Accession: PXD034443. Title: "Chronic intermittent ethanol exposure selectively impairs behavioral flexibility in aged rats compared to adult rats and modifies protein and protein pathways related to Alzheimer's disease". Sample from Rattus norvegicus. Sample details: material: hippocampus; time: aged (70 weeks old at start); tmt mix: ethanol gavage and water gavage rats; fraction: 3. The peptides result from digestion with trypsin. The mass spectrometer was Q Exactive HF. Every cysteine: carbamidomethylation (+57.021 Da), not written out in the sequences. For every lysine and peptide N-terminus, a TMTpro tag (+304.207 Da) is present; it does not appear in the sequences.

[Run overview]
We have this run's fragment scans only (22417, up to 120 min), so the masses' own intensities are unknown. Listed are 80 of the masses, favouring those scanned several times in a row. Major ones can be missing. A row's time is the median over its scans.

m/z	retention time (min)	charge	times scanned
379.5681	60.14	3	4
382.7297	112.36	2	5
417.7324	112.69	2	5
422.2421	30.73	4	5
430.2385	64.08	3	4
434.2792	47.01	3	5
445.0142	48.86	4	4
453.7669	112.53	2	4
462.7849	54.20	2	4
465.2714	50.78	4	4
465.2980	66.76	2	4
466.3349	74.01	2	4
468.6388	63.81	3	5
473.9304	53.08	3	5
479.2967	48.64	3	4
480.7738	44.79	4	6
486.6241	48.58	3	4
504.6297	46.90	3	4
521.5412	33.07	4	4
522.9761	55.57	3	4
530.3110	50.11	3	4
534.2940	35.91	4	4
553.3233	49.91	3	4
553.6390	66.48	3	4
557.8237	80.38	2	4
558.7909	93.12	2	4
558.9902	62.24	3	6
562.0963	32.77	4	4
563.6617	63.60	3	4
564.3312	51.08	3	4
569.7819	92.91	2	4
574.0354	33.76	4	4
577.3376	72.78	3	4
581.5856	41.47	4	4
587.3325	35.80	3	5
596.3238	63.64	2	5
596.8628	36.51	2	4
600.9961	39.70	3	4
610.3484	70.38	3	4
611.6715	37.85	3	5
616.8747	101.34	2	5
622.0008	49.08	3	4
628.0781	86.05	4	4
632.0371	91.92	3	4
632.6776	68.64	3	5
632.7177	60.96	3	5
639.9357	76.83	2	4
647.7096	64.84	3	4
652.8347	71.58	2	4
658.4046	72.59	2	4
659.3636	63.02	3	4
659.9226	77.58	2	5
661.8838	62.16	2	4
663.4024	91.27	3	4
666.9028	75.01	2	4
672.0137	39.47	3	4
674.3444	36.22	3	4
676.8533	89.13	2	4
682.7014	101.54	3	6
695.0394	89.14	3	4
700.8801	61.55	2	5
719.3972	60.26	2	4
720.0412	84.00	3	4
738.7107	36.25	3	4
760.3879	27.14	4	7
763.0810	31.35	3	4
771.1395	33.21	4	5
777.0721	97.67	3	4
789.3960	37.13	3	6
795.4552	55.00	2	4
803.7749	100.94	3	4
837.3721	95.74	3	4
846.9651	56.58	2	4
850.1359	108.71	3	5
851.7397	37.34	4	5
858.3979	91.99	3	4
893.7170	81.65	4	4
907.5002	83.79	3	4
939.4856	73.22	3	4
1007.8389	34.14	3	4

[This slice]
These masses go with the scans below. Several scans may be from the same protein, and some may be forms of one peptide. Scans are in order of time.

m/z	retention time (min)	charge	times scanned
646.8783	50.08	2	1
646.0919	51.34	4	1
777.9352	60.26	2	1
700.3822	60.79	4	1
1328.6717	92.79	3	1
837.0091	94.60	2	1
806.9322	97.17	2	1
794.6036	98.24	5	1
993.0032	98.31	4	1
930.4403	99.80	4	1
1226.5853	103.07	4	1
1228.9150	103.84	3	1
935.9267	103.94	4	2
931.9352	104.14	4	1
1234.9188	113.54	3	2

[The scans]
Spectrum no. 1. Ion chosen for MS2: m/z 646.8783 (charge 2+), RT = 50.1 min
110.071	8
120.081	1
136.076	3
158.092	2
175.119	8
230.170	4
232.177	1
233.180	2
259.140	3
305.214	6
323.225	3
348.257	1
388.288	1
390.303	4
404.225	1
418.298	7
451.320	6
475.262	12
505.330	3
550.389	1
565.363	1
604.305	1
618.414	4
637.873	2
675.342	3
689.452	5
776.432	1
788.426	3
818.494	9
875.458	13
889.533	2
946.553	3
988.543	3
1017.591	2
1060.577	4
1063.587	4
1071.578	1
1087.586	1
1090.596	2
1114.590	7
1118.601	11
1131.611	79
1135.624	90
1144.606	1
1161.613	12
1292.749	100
What it could be:
* ISLAEAGATR: firm
Protein: D-ribitol-5-phosphate cytidylyltransferase (Crppa, Q5S6T3)
Marked peaks:
1292.749 parent
875.458 y9
475.262 y5
818.494 b5
175.119 y1
418.298 b1
305.214 cleaved tag
689.452 b4
390.303 a1
618.414 b3
946.553 b7
788.426 y8
675.342 y7
259.140 y2-NH3
505.330 b2
1017.591 b8
889.533 b6
637.873 parent-H2O++
158.092 y1-NH3
404.225 y4
604.305 y6

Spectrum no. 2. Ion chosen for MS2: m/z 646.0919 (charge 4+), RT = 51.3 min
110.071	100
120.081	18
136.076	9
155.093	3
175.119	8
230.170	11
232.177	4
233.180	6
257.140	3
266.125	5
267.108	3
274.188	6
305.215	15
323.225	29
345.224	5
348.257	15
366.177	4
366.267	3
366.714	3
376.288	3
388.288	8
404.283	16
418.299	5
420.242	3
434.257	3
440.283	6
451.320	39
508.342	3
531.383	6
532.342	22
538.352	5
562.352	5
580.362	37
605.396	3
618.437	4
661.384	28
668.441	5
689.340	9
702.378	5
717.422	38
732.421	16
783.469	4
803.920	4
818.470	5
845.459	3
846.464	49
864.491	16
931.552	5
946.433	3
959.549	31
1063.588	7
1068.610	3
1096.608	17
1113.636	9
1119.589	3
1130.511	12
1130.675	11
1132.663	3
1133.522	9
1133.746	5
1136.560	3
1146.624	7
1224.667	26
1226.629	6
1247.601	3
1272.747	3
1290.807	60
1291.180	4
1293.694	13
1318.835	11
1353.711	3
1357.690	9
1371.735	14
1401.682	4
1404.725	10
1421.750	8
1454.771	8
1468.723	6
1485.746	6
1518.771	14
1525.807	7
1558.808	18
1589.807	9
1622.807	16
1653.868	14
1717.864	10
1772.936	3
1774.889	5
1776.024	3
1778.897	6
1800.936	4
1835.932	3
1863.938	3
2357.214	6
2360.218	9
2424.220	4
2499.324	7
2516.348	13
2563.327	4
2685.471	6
What it could be:
* VQEANIHQFM[+15.9949]AQFHEK: firm
Protein: Ubiquitin conjugation factor E4 A (Ube4a, Q6P7A2)
Marked peaks:
110.071 immonium H
846.464 b5
451.320 y1
717.422 y3
580.362 y2
959.549 b6
661.384 b3
1224.667 b8
532.342 b2
1558.808 y10-CH4SO
120.081 immonium F
1096.608 b7
732.421 b4
1622.807 y10
864.491 y4
404.283 b1
305.215 cleaved tag
1653.868 b12-CH4SO
1518.771 b10
1371.735 b9
1293.694 y8-CH4SO
1717.864 b12
1589.807 b11
1357.690 y8
1454.771 b10-CH4SO
1421.750 y9-CH4SO
1063.588 y6
1525.807 b11-CH4SO
1146.624 y7-CH4SO
1485.746 y9
1468.723 y9-NH3
266.125 int(HQ)
562.352 y2-H2O
818.470 a5
931.552 a6
1291.180 parent++
1800.936 b13-CH4SO
267.108 int(HE)
376.288 a1
1068.610 a7

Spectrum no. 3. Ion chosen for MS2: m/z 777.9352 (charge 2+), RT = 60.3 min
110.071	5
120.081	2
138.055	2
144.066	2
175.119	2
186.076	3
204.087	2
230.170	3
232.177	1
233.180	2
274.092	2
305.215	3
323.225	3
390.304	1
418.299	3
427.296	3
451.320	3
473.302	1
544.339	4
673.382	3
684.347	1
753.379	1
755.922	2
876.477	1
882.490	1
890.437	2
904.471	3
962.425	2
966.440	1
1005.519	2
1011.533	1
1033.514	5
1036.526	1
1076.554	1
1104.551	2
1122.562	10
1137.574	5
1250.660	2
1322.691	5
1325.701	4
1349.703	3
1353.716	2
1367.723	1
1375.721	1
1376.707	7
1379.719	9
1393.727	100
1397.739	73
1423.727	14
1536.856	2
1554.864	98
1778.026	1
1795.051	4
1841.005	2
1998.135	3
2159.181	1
What it could be:
* ITSFEEAK plus a sodium ion in place of a proton (+21.982 Da), site not determined: tentative
Protein: Protein phosphatase 3 catalytic subunit alpha (Ppp3ca, P63329), if the peptide is right
Marked peaks:
1554.864 parent
1137.574 y7
1033.514 b6
305.215 cleaved tag
673.382 y3
451.320 y1
418.299 b1
1005.519 a6
1104.551 b7
120.081 immonium F
1036.526 y6
390.304 a1
1076.554 a7
882.490 b5

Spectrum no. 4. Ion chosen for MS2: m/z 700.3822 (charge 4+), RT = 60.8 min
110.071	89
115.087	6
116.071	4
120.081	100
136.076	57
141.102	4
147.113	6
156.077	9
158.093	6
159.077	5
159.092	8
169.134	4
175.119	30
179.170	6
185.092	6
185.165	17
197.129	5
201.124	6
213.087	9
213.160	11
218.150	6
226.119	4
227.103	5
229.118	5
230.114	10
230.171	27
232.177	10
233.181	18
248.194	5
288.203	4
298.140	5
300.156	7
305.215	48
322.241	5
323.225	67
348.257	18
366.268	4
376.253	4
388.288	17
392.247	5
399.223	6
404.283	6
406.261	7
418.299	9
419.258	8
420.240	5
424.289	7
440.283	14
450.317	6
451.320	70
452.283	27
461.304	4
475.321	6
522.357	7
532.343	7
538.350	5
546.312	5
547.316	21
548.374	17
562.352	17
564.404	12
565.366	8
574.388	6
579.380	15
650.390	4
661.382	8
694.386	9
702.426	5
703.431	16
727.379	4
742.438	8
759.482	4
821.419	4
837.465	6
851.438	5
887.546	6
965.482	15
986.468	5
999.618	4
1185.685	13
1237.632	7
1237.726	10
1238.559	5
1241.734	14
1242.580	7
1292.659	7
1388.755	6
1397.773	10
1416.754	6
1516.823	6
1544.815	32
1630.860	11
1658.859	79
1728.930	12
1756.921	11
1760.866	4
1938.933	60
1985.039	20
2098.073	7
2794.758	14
What it could be:
* NQFPAERPTAQNVLDAYQK: firm
Protein: Protein O-mannose kinase (Pomk, Q4V8A9)
Marked peaks:
120.081 immonium F
1658.859 b12
451.320 y1
136.076 immonium Y
305.215 cleaved tag
1544.815 b11
547.316 b2
562.352 y2-NH3
579.380 y2
1630.860 a12
694.386 b3
742.438 y3
419.258 b1
300.156 int(LDA)
1416.754 b10
1516.823 a11
1388.755 a10
399.223 int(VLDA)
298.140 int(PAE)
821.419 b12-NH3++

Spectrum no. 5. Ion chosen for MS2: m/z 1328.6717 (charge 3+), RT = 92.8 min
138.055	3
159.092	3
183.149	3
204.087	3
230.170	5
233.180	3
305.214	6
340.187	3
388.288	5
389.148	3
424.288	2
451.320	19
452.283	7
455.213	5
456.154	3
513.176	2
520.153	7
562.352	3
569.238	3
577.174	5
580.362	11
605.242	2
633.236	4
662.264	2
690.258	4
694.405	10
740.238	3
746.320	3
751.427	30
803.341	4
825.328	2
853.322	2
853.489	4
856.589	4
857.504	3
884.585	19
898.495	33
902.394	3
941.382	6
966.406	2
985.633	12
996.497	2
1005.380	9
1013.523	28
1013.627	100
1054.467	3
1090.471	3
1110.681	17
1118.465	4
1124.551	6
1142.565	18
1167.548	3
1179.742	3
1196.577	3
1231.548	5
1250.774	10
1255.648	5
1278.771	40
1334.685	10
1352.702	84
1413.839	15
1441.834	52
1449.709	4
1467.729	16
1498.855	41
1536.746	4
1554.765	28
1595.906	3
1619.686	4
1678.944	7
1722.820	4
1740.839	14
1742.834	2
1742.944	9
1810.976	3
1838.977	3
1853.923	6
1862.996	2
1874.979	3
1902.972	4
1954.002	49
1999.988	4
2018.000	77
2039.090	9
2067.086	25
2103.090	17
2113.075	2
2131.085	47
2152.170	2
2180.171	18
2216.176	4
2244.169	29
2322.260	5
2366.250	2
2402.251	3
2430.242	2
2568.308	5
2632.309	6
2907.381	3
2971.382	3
What it could be:
* FKEPPAYGPM[+15.9949]CDILWSDPLEDFGNEK: firm
Protein: Protein phosphatase 3 catalytic subunit alpha (Ppp3ca, P63329)
Marked peaks:
1013.627 b3
1352.702 y9
2018.000 b12
1441.834 b7
1954.002 b12-CH4SO
2131.085 b13
1498.855 b8
1278.771 b6
898.495 y5
751.427 y4
2244.169 b14
1013.523 y6
1554.765 y11
2067.086 b13-CH4SO
451.320 y1
884.585 b2
1142.565 y7
2180.171 b14-CH4SO
1110.681 b4
2103.090 a13
1467.729 y10
1413.839 a7
1740.839 y12
985.633 a3
580.362 y2
694.405 y3
1250.774 a6
1334.685 y9-H2O
1742.944 b10
1678.944 b10-CH4SO
520.153 int(PM[+15.9949]CD)
452.283 b1
2632.309 b17
1853.923 y13
305.214 cleaved tag
1124.551 y7-H2O
455.213 int(DPLE)
1255.648 y8
2568.308 b17-CH4SO
1536.746 y11-H2O
1902.972 b11
2216.176 a14
1999.988 b12-H2O
1449.709 y10-H2O
856.589 a2
1722.820 y12-H2O
633.236 int(PM[+15.9949]CDI)
2907.381 y23-CH4SO
562.352 y2-H2O
340.187 int(PLE)
1874.979 a11
1595.906 b9
746.320 int(PM[+15.9949]CDIL)
2971.382 y23
2402.251 a15
159.092 immonium W
389.148 int(CDI)
1838.977 b11-CH4SO
2430.242 b15
424.288 a1
2113.075 b13-H2O
996.497 y6-NH3
2366.250 b15-CH4SO

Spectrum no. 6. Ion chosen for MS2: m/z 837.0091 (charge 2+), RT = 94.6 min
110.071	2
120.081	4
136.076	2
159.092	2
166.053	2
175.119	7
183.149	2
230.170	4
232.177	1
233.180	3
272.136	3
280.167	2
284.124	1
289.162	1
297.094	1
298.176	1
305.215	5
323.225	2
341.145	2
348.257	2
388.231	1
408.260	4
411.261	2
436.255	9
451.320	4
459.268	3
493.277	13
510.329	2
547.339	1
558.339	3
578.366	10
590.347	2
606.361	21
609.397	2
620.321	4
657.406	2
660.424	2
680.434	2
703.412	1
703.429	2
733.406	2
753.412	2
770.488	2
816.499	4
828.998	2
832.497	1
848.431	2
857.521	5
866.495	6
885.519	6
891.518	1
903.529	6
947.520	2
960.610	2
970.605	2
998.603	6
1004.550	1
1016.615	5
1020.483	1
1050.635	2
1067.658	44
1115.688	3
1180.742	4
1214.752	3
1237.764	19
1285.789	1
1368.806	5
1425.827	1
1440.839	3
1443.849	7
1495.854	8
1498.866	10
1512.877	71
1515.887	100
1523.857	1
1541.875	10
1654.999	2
What it could be:
* MGLPISLVVAVNR: firm
Protein: Threonine synthase-like 2 (Thnsl2, Q5M7T9)
Marked peaks:
1067.658 y10
606.361 b3
1237.764 y12
493.277 b2
578.366 a3
436.255 b1
175.119 y1
885.519 b6-H2O
998.603 b7-H2O
903.529 b6
1016.615 b7
857.521 y8
305.215 cleaved tag
816.499 b5
1180.742 y11
408.260 a1
1115.688 b8
558.339 y5
459.268 y4
1214.752 b9
272.136 y2-NH3
510.329 int(PISLV)
657.406 y6
1050.635 y10-NH3
970.605 y9
280.167 int(PIS-H2O)
770.488 y7
609.397 int(PISLVV)
411.261 int(LPIS)
298.176 int(PIS)
1285.789 b10
289.162 y2
388.231 y3
703.412 b4

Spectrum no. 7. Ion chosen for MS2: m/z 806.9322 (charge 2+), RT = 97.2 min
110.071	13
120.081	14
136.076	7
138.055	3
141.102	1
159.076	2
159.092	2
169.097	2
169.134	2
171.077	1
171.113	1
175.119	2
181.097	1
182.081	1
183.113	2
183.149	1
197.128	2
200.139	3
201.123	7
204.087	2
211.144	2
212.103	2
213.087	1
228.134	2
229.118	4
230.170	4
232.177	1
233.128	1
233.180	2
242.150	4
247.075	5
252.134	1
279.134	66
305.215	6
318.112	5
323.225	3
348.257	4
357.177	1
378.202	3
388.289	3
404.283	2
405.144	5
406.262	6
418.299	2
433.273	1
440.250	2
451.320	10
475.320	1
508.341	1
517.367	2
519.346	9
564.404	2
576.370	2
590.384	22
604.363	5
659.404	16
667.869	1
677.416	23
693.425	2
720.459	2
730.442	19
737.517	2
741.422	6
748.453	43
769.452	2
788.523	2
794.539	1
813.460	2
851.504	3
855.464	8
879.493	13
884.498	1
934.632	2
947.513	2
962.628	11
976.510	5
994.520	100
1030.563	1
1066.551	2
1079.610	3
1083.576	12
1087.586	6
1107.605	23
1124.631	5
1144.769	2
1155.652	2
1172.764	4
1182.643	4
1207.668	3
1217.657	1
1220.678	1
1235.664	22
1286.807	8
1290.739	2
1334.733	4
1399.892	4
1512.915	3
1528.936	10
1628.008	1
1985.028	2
What it could be:
* TLASAMDIQVPY: firm
Protein: Threonine synthase-like 2 (Thnsl2, Q5M7T9)
Marked peaks:
994.520 b7
279.134 y2
748.453 b5
677.416 b4
1107.605 b8
590.384 b3
1235.664 b9
730.442 b5-H2O
659.404 b4-H2O
879.493 b6
519.346 b2
136.076 immonium Y
201.123 int(DI-CO)
305.215 cleaved tag
406.262 b1
405.144 int(SAMD)
247.075 int(MD)
318.112 int(AMD)
976.510 b7-H2O
242.150 int(IQ)
229.118 int(DI)
1334.733 b10
1079.610 a8
1207.668 a9
378.202 y3
200.139 int(QV-CO)
851.504 a6
720.459 a5
228.134 int(QV)
197.128 int(VP)
159.076 int(AS)
169.134 int(VP-CO)
357.177 int(DIQ)
182.081 y1
1217.657 b9-H2O

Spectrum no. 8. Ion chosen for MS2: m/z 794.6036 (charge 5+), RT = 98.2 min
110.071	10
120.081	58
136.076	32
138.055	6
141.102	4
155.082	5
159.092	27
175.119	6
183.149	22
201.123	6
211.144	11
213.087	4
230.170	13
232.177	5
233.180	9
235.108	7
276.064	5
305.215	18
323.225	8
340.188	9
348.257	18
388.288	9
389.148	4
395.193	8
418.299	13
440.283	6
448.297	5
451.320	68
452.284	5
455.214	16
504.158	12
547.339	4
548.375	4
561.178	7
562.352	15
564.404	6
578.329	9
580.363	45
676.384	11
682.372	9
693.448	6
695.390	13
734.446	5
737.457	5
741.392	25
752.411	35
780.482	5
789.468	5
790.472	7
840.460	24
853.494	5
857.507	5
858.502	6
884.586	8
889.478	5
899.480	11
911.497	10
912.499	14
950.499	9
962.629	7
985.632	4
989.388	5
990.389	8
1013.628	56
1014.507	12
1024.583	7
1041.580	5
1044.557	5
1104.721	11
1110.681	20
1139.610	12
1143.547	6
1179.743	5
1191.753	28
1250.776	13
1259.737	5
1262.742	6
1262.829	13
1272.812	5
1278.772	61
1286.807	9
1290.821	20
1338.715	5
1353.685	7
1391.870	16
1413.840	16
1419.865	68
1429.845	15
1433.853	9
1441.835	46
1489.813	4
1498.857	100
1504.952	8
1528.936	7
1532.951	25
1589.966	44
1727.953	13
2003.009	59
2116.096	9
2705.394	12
Relative to scan 5, this peptide measures about 15.01 Da lighter. The peaks in common include scan 5's b2, b3, b4, b6, b7, b8, y1 and y2.
What it could be:
* FKEPPAYGPMCDILWSDPLEDFGN[+0.9840]EK: firm
Protein: Protein phosphatase 3 catalytic subunit alpha (Ppp3ca, P63329)
Marked peaks:
1498.857 b8
451.320 y1
1278.772 b6
120.081 immonium F
1013.628 b3
1441.835 b7
580.363 y2
752.411 y4
136.076 immonium Y
159.092 immonium W
183.149 int(PL-CO)
1110.681 b4
305.215 cleaved tag
1413.840 a7
455.214 int(DPLE)
562.352 y2-H2O
1250.776 a6
695.390 y3
504.158 int(PMCD)
1014.507 y6
899.480 y5
211.144 int(PL)
340.188 int(PLE)
395.193 int(EPPA)
884.586 b2
235.108 int(AY)
1353.685 y9
1143.547 y7
276.064 int(CD)
155.082 int(GP)
452.284 b1
389.148 int(CDI)
985.632 a3
213.087 int(DP)

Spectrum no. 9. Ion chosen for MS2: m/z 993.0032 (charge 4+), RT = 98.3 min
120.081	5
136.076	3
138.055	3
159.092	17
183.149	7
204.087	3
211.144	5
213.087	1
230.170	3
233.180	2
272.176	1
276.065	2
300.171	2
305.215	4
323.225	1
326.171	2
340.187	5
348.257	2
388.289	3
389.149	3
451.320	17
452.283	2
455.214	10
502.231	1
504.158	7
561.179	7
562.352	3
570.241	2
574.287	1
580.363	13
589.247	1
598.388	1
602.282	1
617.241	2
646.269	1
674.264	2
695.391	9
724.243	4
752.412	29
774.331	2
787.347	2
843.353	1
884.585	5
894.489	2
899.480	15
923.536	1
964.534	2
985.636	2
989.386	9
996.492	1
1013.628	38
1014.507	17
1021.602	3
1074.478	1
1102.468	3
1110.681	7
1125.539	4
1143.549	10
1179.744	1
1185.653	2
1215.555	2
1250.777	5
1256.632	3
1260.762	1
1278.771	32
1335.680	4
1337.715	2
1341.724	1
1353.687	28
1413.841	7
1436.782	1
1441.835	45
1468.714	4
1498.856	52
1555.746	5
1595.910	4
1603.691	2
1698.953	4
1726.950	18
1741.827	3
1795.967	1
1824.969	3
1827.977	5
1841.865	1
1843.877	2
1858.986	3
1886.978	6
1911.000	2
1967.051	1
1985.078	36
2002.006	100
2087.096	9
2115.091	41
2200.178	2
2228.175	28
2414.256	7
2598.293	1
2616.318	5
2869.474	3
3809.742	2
The same neutral mass as scan 8, in a different charge state and at about the same time. The peaks in common include scan 8's y1, y2, y3, y4, y5, y6, y7 and y9.
What it could be:
* FKEPPAYGPMCDILWSDPLEDFGN[+0.9840]EK: firm
Protein: Protein phosphatase 3 catalytic subunit alpha (Ppp3ca, P63329)
Marked peaks:
2002.006 b12
1498.856 b8
1441.835 b7
2115.091 b13
1013.628 b3
1278.771 b6
752.412 y4
1353.687 y9
2228.175 b14
1726.950 b10
159.092 immonium W
1014.507 y6
451.320 y1
899.480 y5
580.363 y2
455.214 int(DPLE)
1143.549 y7
2087.096 a13
695.391 y3
183.149 int(PL-CO)
504.158 int(PMCD)
1110.681 b4
1413.841 a7
2414.256 b15
1886.978 b11
884.585 b2
340.187 int(PLE)
2616.318 b17
211.144 int(PL)
120.081 immonium F
1250.777 a6
1555.746 y11
1468.714 y10
1698.953 a10
1335.680 y9-H2O
1595.910 b9
305.215 cleaved tag
1125.539 y7-H2O
1858.986 a11
562.352 y2-H2O
1256.632 y8
1741.827 y12
136.076 immonium Y
389.149 int(CDI)
2200.178 a14
452.283 b1
276.065 int(CD)
617.241 int(PMCDI)
300.171 int(LW)
985.636 a3
326.171 int(DPL)
996.492 y6-H2O
272.176 int(LW-CO)
602.282 int(PLEDF)
502.231 int(CDIL)
213.087 int(DP)
1260.762 b6-H2O
2598.293 b17-H2O

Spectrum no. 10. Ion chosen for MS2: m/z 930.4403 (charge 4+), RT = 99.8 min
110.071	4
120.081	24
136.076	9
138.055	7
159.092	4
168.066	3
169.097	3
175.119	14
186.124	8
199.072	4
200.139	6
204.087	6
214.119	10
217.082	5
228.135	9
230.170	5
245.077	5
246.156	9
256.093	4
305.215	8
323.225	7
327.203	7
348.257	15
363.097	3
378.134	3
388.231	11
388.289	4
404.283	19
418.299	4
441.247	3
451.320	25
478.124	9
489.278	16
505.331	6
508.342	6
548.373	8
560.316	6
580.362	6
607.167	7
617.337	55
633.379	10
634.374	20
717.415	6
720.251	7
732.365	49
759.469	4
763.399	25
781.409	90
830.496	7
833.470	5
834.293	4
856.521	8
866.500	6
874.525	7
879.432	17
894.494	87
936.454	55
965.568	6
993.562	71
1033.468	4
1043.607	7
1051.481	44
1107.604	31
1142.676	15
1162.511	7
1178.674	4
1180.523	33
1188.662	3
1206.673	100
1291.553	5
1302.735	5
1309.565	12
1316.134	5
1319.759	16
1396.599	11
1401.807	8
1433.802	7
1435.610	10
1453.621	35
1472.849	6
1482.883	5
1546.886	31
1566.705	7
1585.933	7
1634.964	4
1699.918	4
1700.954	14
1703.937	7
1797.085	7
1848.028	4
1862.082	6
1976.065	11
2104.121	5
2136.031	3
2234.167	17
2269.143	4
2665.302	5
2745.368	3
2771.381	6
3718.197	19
What it could be:
* VTEM[+15.9949]LVNVLNICSDDELGSEEDGFDGATAAAR: firm
Protein: Protein phosphatase 3 catalytic subunit alpha (Ppp3ca, P63329)
Marked peaks:
1206.673 b8
781.409 b4
894.494 b5
993.562 b6
936.454 y10
617.337 y7
732.365 y8
1051.481 y11
1453.621 y15
1180.523 y12
1107.604 b7
1546.886 b11
763.399 b4-H2O
120.081 immonium F
634.374 b3
404.283 b1
879.432 y9
489.278 y5
1319.759 b9
1142.676 b8-CH4SO
175.119 y1
1309.565 y13
388.231 y4
1396.599 y14
214.119 int(VN)
1435.610 y15-H2O
478.124 int(CSDD)
228.135 int(LN)
246.156 y2
186.124 int(VN-CO)
305.215 cleaved tag
1566.705 y16
830.496 b5-CH4SO
327.203 int(LVN)
1043.607 b7-CH4SO
1162.511 y12-H2O
1433.802 b10
965.568 a6
717.415 b4-CH4SO
866.500 a5
505.331 b2
560.316 y6
200.139 int(LN-CO)
1291.553 y13-H2O
1482.883 b11-CH4SO
245.077 int(DE)
1302.735 b9-NH3
217.082 int(SE)
1178.674 a8
199.072 int(SE-H2O)
1033.468 y11-H2O
441.247 int(NVLN)
2136.031 b16-NH3
378.134 int(TEM[+15.9949])
363.097 int(CSD)
1188.662 b8-H2O

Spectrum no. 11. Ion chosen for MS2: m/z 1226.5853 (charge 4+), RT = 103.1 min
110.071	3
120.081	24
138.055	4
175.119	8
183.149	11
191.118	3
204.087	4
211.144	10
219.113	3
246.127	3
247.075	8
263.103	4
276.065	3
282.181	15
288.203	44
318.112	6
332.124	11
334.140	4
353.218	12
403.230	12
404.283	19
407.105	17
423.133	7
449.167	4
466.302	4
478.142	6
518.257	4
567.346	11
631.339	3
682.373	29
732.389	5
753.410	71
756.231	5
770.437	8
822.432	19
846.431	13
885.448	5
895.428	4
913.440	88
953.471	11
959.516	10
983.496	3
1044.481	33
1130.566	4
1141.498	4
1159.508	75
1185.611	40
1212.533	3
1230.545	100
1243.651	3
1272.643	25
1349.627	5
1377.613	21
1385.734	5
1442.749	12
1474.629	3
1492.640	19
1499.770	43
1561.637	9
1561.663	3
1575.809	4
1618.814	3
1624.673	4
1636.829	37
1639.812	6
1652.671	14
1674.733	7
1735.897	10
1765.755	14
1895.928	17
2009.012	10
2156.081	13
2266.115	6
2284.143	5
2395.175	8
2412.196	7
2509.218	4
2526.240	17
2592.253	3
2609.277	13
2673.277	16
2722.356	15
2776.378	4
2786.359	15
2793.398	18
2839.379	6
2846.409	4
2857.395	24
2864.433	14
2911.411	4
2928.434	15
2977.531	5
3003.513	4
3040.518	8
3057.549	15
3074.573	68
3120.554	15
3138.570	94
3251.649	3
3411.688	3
What it could be:
* VYDACMDAFDCLPLAALM[+15.9949]NQQFLCVHGGLSPEINTLDDIR: firm
Protein: Protein phosphatase 3 catalytic subunit alpha (Ppp3ca, P63329)
Marked peaks:
1230.545 b8
3138.570 y28
913.440 b5
1159.508 b7
753.410 b4
3074.573 y28-CH4SO
288.203 y2
1499.770 y14
1185.611 y10
1636.829 y15
1044.481 b6
682.373 b3
1272.643 y11
120.081 immonium F
2857.395 y25
1377.613 b9
404.283 b1
1492.640 b10
2793.398 y25-CH4SO
407.105 int(CMD)
2526.240 y22
1895.928 y17
2673.277 y23
2786.359 y24
3120.554 y28-H2O
2928.434 y26
282.181 int(PLA)
2722.356 y24-CH4SO
1765.755 b12
1652.671 b11
2864.433 y26-CH4SO
2609.277 y23-CH4SO
2156.081 y19
846.431 y7
1442.749 y13
403.230 y3
353.218 int(PLAA)
183.149 int(LP-CO)
567.346 b2
1735.897 y16
2009.012 y18
211.144 int(LP)
959.516 y8
247.075 int(MD)
175.119 y1
2395.175 y21-NH3
423.133 int(FDC)
2412.196 y21
318.112 int(MDA)
2266.115 y20-H2O
478.142 int(DACM)
2839.379 y25-H2O
1349.627 a9
2284.143 y20
885.448 a5
732.389 y6
2977.531 y27-CH4SO
1385.734 y12
334.140 int(DAF)
466.302 int(PLAAL)
263.103 int(FD)
518.257 y4
449.167 int(DAFD)
1141.498 b7-H2O
2509.218 y22-NH3
1624.673 a11
2911.411 y26-NH3
895.428 b5-H2O
276.065 int(DC)
1474.629 b10-H2O
3411.688 y30
191.118 int(AF-CO)
1212.533 b8-H2O
631.339 y5
110.071 immonium H
3251.649 y29
219.113 int(AF)
1618.814 y15-H2O

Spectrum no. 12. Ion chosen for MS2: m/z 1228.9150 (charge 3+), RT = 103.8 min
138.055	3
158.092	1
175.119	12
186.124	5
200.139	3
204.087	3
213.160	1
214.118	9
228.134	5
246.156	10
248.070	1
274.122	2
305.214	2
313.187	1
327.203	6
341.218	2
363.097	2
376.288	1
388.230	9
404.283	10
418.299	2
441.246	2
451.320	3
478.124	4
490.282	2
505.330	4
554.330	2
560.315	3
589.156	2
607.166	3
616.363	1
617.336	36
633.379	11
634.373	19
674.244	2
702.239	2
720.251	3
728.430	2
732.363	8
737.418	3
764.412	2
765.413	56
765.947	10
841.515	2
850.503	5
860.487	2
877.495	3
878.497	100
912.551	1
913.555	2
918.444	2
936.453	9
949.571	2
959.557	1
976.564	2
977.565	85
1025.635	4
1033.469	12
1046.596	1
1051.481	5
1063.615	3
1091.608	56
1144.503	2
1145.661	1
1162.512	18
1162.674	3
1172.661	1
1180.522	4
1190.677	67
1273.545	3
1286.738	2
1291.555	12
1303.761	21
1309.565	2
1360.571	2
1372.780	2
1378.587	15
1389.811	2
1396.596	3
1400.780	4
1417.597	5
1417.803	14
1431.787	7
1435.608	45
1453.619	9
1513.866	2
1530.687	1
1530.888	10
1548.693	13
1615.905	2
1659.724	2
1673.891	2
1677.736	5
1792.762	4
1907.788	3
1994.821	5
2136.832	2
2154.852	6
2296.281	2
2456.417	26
What it could be: no peptide assigned

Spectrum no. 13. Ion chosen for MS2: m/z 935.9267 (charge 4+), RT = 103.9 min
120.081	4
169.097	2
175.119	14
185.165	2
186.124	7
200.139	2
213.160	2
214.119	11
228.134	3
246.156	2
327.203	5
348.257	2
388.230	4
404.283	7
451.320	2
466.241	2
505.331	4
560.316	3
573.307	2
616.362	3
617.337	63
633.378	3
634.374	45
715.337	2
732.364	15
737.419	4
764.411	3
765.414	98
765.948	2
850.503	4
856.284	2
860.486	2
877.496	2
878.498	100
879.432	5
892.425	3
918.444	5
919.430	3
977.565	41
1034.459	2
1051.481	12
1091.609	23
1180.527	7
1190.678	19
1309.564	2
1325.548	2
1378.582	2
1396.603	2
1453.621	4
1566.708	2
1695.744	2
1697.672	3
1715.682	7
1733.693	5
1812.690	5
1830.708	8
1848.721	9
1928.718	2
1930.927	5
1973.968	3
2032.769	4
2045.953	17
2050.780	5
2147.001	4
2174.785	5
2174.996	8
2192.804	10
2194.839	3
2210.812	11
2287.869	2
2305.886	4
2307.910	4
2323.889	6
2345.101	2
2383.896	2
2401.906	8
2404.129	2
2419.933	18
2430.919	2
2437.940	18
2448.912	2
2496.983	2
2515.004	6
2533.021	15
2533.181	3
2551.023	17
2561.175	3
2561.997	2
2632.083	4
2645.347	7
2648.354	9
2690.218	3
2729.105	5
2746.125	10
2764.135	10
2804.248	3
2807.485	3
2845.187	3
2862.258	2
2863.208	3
Compared with scan 10, this peptide measures about 21.95 Da heavier. The peaks in common include that scan's y8, y9, y11, y12, y13, y14, y15 and y16.
What it could be:
* VTEMLVNVLNICSDDELGSEEDGFDGATAAAR with a calcium ion in place of two protons (+37.947 Da); the site is not settled: good
Protein: Protein phosphatase 3 catalytic subunit alpha (Ppp3ca, P63329)
Marked peaks:
878.498 b5
765.414 b4
617.337 y7
634.374 b3
977.565 b6
1091.609 b7
1190.678 b8
2419.933 y23-H2O
2437.940 y23
2551.023 y24
2045.953 b15
732.364 y8
2533.021 y24-H2O
175.119 y1
1051.481 y11
214.119 int(VN)
2210.812 y21
2764.135 y26
2192.804 y21-H2O
2746.125 y26-H2O
1848.721 y18
1830.708 y18-H2O
2174.996 b16
404.283 b1
1180.527 y12
186.124 int(VN-CO)
2323.889 y22
918.444 y10-H2O
2050.780 y20
879.432 y9
327.203 int(LVN)
120.081 immonium F
2032.769 y20-H2O
2632.083 y25-H2O
1453.621 y15
850.503 a5
505.331 b2
2147.001 a16
388.230 y4
2305.886 y22-H2O
737.419 a4
2690.218 b21
616.362 b3-H2O
919.430 y10-NH3
228.134 int(LN)
2561.175 b20
560.316 y6
2533.181 a20
2863.208 y27
1309.564 y13
1034.459 y11-NH3
1695.744 y17
2345.101 b18
185.165 int(LV-CO)
2862.258 b23
246.156 y2
200.139 int(LN-CO)
1566.708 y16
715.337 y8-NH3
860.486 b5-H2O
1378.582 y14-H2O
1325.548 y25++
1396.603 y14
213.160 int(LV)

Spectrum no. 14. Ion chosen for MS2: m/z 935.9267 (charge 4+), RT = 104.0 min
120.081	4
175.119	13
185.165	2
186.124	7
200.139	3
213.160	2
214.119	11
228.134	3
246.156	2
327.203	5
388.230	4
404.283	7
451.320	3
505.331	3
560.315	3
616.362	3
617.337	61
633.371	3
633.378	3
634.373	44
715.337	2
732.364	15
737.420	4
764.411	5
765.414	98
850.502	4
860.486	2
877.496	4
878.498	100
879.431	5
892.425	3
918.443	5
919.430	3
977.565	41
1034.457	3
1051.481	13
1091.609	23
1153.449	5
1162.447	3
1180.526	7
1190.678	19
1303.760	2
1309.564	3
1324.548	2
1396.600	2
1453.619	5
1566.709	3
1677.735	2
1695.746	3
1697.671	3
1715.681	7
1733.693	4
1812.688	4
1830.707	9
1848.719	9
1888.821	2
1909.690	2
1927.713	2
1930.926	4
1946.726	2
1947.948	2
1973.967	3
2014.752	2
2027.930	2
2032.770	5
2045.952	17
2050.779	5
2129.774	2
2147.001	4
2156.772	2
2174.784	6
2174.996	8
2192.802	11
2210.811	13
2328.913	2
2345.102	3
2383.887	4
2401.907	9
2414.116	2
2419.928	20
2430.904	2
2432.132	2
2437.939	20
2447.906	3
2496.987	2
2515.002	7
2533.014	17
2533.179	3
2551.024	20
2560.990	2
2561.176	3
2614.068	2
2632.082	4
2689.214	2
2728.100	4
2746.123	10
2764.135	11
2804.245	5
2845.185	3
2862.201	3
The same precursor as scan 13 and at about the same time. Recurring here: that scan's y16, y17, y18, y20, y21, y23, y24 and y26.
What it could be:
* VTEMLVNVLNICSDDELGSEEDGFDGATAAAR with a calcium ion in place of two protons (+37.947 Da) (unlocalised): good
Protein: Protein phosphatase 3 catalytic subunit alpha (Ppp3ca, P63329)
Marked peaks:
878.498 b5
765.414 b4
617.337 y7
634.373 b3
977.565 b6
1091.609 b7
2437.939 y23
2551.024 y24
2419.928 y23-H2O
1190.678 b8
2045.952 b15
2533.014 y24-H2O
732.364 y8
2210.811 y21
175.119 y1
1051.481 y11
2192.802 y21-H2O
214.119 int(VN)
2764.135 y26
2746.123 y26-H2O
1830.707 y18-H2O
1848.719 y18
2174.996 b16
1180.526 y12
404.283 b1
186.124 int(VN-CO)
2050.779 y20
918.443 y10-H2O
1153.449 y22-H2O++
327.203 int(LVN)
2032.770 y20-H2O
879.431 y9
1453.619 y15
2632.082 y25-H2O
120.081 immonium F
737.420 a4
2147.001 a16
388.230 y4
850.502 a5
505.331 b2
919.430 y10-NH3
616.362 b3-H2O
1162.447 y22++
1695.746 y17
228.134 int(LN)
2561.176 b20
1566.709 y16
1309.564 y13
560.315 y6
200.139 int(LN-CO)
1034.457 y11-NH3
2345.102 b18
2533.179 a20
246.156 y2
715.337 y8-NH3
2414.116 b19-H2O
1396.600 y14
185.165 int(LV-CO)
2027.930 b15-H2O
1677.735 y17-H2O
1303.760 b9
2432.132 b19
213.160 int(LV)
860.486 b5-H2O
1946.726 y19-NH3

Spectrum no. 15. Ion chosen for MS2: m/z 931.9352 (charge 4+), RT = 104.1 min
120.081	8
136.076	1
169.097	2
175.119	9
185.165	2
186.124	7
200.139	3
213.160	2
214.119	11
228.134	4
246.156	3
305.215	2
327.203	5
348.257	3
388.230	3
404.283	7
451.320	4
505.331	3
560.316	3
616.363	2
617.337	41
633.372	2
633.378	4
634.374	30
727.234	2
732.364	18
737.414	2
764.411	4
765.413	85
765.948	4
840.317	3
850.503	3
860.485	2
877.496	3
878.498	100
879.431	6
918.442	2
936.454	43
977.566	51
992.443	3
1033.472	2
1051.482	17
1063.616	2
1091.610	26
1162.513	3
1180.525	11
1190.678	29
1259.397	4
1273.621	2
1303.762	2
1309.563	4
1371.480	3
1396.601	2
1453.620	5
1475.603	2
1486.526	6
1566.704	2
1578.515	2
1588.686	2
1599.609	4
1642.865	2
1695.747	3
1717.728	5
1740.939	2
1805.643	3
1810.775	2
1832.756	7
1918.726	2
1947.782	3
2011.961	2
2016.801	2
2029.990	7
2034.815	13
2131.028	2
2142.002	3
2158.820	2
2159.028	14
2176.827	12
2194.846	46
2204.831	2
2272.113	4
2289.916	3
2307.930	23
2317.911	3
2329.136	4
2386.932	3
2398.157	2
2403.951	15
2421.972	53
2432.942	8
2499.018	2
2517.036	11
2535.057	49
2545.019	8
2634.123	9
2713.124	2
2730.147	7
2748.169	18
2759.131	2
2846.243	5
Relative to scan 10, this peptide measures about 5.98 Da heavier. The peaks in common include that scan's y9, y10, y11, y12, y13, y14, y15 and y16.
What it could be:
* VTEMLVNVLNICSDDELGSEEDGFDGATAAAR + a sodium ion in place of a proton (+21.982 Da) (site open): good
Protein: Protein phosphatase 3 catalytic subunit alpha (Ppp3ca, P63329)
Marked peaks:
878.498 b5
765.413 b4
2421.972 y23
977.566 b6
2535.057 y24
2194.846 y21
936.454 y10
617.337 y7
634.374 b3
1190.678 b8
1091.610 b7
2307.930 y22
2748.169 y26
732.364 y8
1051.482 y11
2403.951 y23-H2O
2159.028 b16
2034.815 y20
2176.827 y21-H2O
214.119 int(VN)
2517.036 y24-H2O
1180.525 y12
175.119 y1
2634.123 y25
120.081 immonium F
2730.147 y26-H2O
186.124 int(VN-CO)
404.283 b1
2029.990 b15
879.431 y9
327.203 int(LVN)
1453.620 y15
228.134 int(LN)
2272.113 b17
1309.563 y13
2329.136 b18
388.230 y4
1947.782 y19
2289.916 y22-H2O
1695.747 y17
2142.002 b16-NH3
850.503 a5
246.156 y2
505.331 b2
200.139 int(LN-CO)
560.316 y6
1162.513 y12-H2O
1303.762 b9
2131.028 a16
616.363 b3-H2O
2016.801 y20-H2O
1810.775 y18
1396.601 y14
213.160 int(LV)
918.442 y10-H2O
860.485 b5-H2O
2398.157 b19-H2O
185.165 int(LV-CO)
2011.961 b15-H2O
1566.704 y16
1033.472 y11-H2O
305.215 cleaved tag
1063.616 a7

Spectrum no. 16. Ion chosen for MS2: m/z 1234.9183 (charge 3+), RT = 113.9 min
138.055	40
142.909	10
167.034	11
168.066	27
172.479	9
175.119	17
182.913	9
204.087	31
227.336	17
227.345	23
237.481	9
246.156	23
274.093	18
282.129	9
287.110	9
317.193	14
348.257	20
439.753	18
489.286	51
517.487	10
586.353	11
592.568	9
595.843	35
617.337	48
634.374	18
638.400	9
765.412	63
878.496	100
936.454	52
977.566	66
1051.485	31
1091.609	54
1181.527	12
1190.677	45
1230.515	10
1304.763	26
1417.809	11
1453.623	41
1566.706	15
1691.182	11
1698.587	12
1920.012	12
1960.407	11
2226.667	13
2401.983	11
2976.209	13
Relative to scan 10, this peptide measures about 16.00 Da lighter. Recurring here: scan 10's b3, y1, y2, y7, y10, y11, y15 and y16. Moved by the same mass: that scan's b4 to 765.412, b5 to 878.496, b6 to 977.566, b7 to 1091.609, b8 to 1190.677.
What it could be:
* VTEMLVNVLNICSDDELGSEEDGFDGATAAAR: firm
Protein: Protein phosphatase 3 catalytic subunit alpha (Ppp3ca, P63329)
Marked peaks:
878.496 b5
977.566 b6
765.412 b4
1091.609 b7
936.454 y10
617.337 y7
1190.677 b8
1453.623 y15
1051.485 y11
246.156 y2
634.374 b3
175.119 y1
1566.706 y16
317.193 y3
1417.809 b10

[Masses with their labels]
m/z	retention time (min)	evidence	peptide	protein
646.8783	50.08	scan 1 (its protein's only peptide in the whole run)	ISLAEAGATR	Crppa (rests on one peptide)
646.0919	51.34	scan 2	VQEANIHQFM[+15.9949]AQFHEK	Ube4a
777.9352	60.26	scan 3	ITSFEEAK plus a sodium ion in place of a proton (+21.982 Da), site not determined (only a guess)	Ppp3ca, if the peptide is right
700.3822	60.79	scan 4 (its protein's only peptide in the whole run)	NQFPAERPTAQNVLDAYQK	Pomk (rests on one peptide)
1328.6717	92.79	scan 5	FKEPPAYGPM[+15.9949]CDILWSDPLEDFGNEK	Ppp3ca
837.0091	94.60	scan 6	MGLPISLVVAVNR	Thnsl2
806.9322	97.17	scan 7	TLASAMDIQVPY	Thnsl2
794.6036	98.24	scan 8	FKEPPAYGPMCDILWSDPLEDFGN[+0.9840]EK	Ppp3ca
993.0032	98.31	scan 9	FKEPPAYGPMCDILWSDPLEDFGN[+0.9840]EK	Ppp3ca
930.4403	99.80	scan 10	VTEM[+15.9949]LVNVLNICSDDELGSEEDGFDGATAAAR	Ppp3ca
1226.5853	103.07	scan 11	VYDACMDAFDCLPLAALM[+15.9949]NQQFLCVHGGLSPEINTLDDIR	Ppp3ca
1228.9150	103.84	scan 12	unknown	-
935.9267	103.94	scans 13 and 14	VTEMLVNVLNICSDDELGSEEDGFDGATAAAR + a calcium ion in place of two protons (+37.947 Da) (site open)	Ppp3ca
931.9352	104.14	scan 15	VTEMLVNVLNICSDDELGSEEDGFDGATAAAR + a sodium ion in place of a proton (+21.982 Da) (site open)	Ppp3ca
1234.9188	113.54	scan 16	VTEMLVNVLNICSDDELGSEEDGFDGATAAAR	Ppp3ca

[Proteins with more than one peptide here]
- Scans 5, 8, 9, 10, 11, 13, 14, 15 and 16: 3 peptides of Protein phosphatase 3 catalytic subunit alpha (Ppp3ca, P63329). These scans cover residues 174-213, 218-243 and 361-392 of its 521 residues. Scan 3 may belong here too.
- Scans 6 and 7: 2 peptides of Threonine synthase-like 2 (Thnsl2, Q5M7T9). These scans cover residues 275-287 and 309-320 of its 485 residues.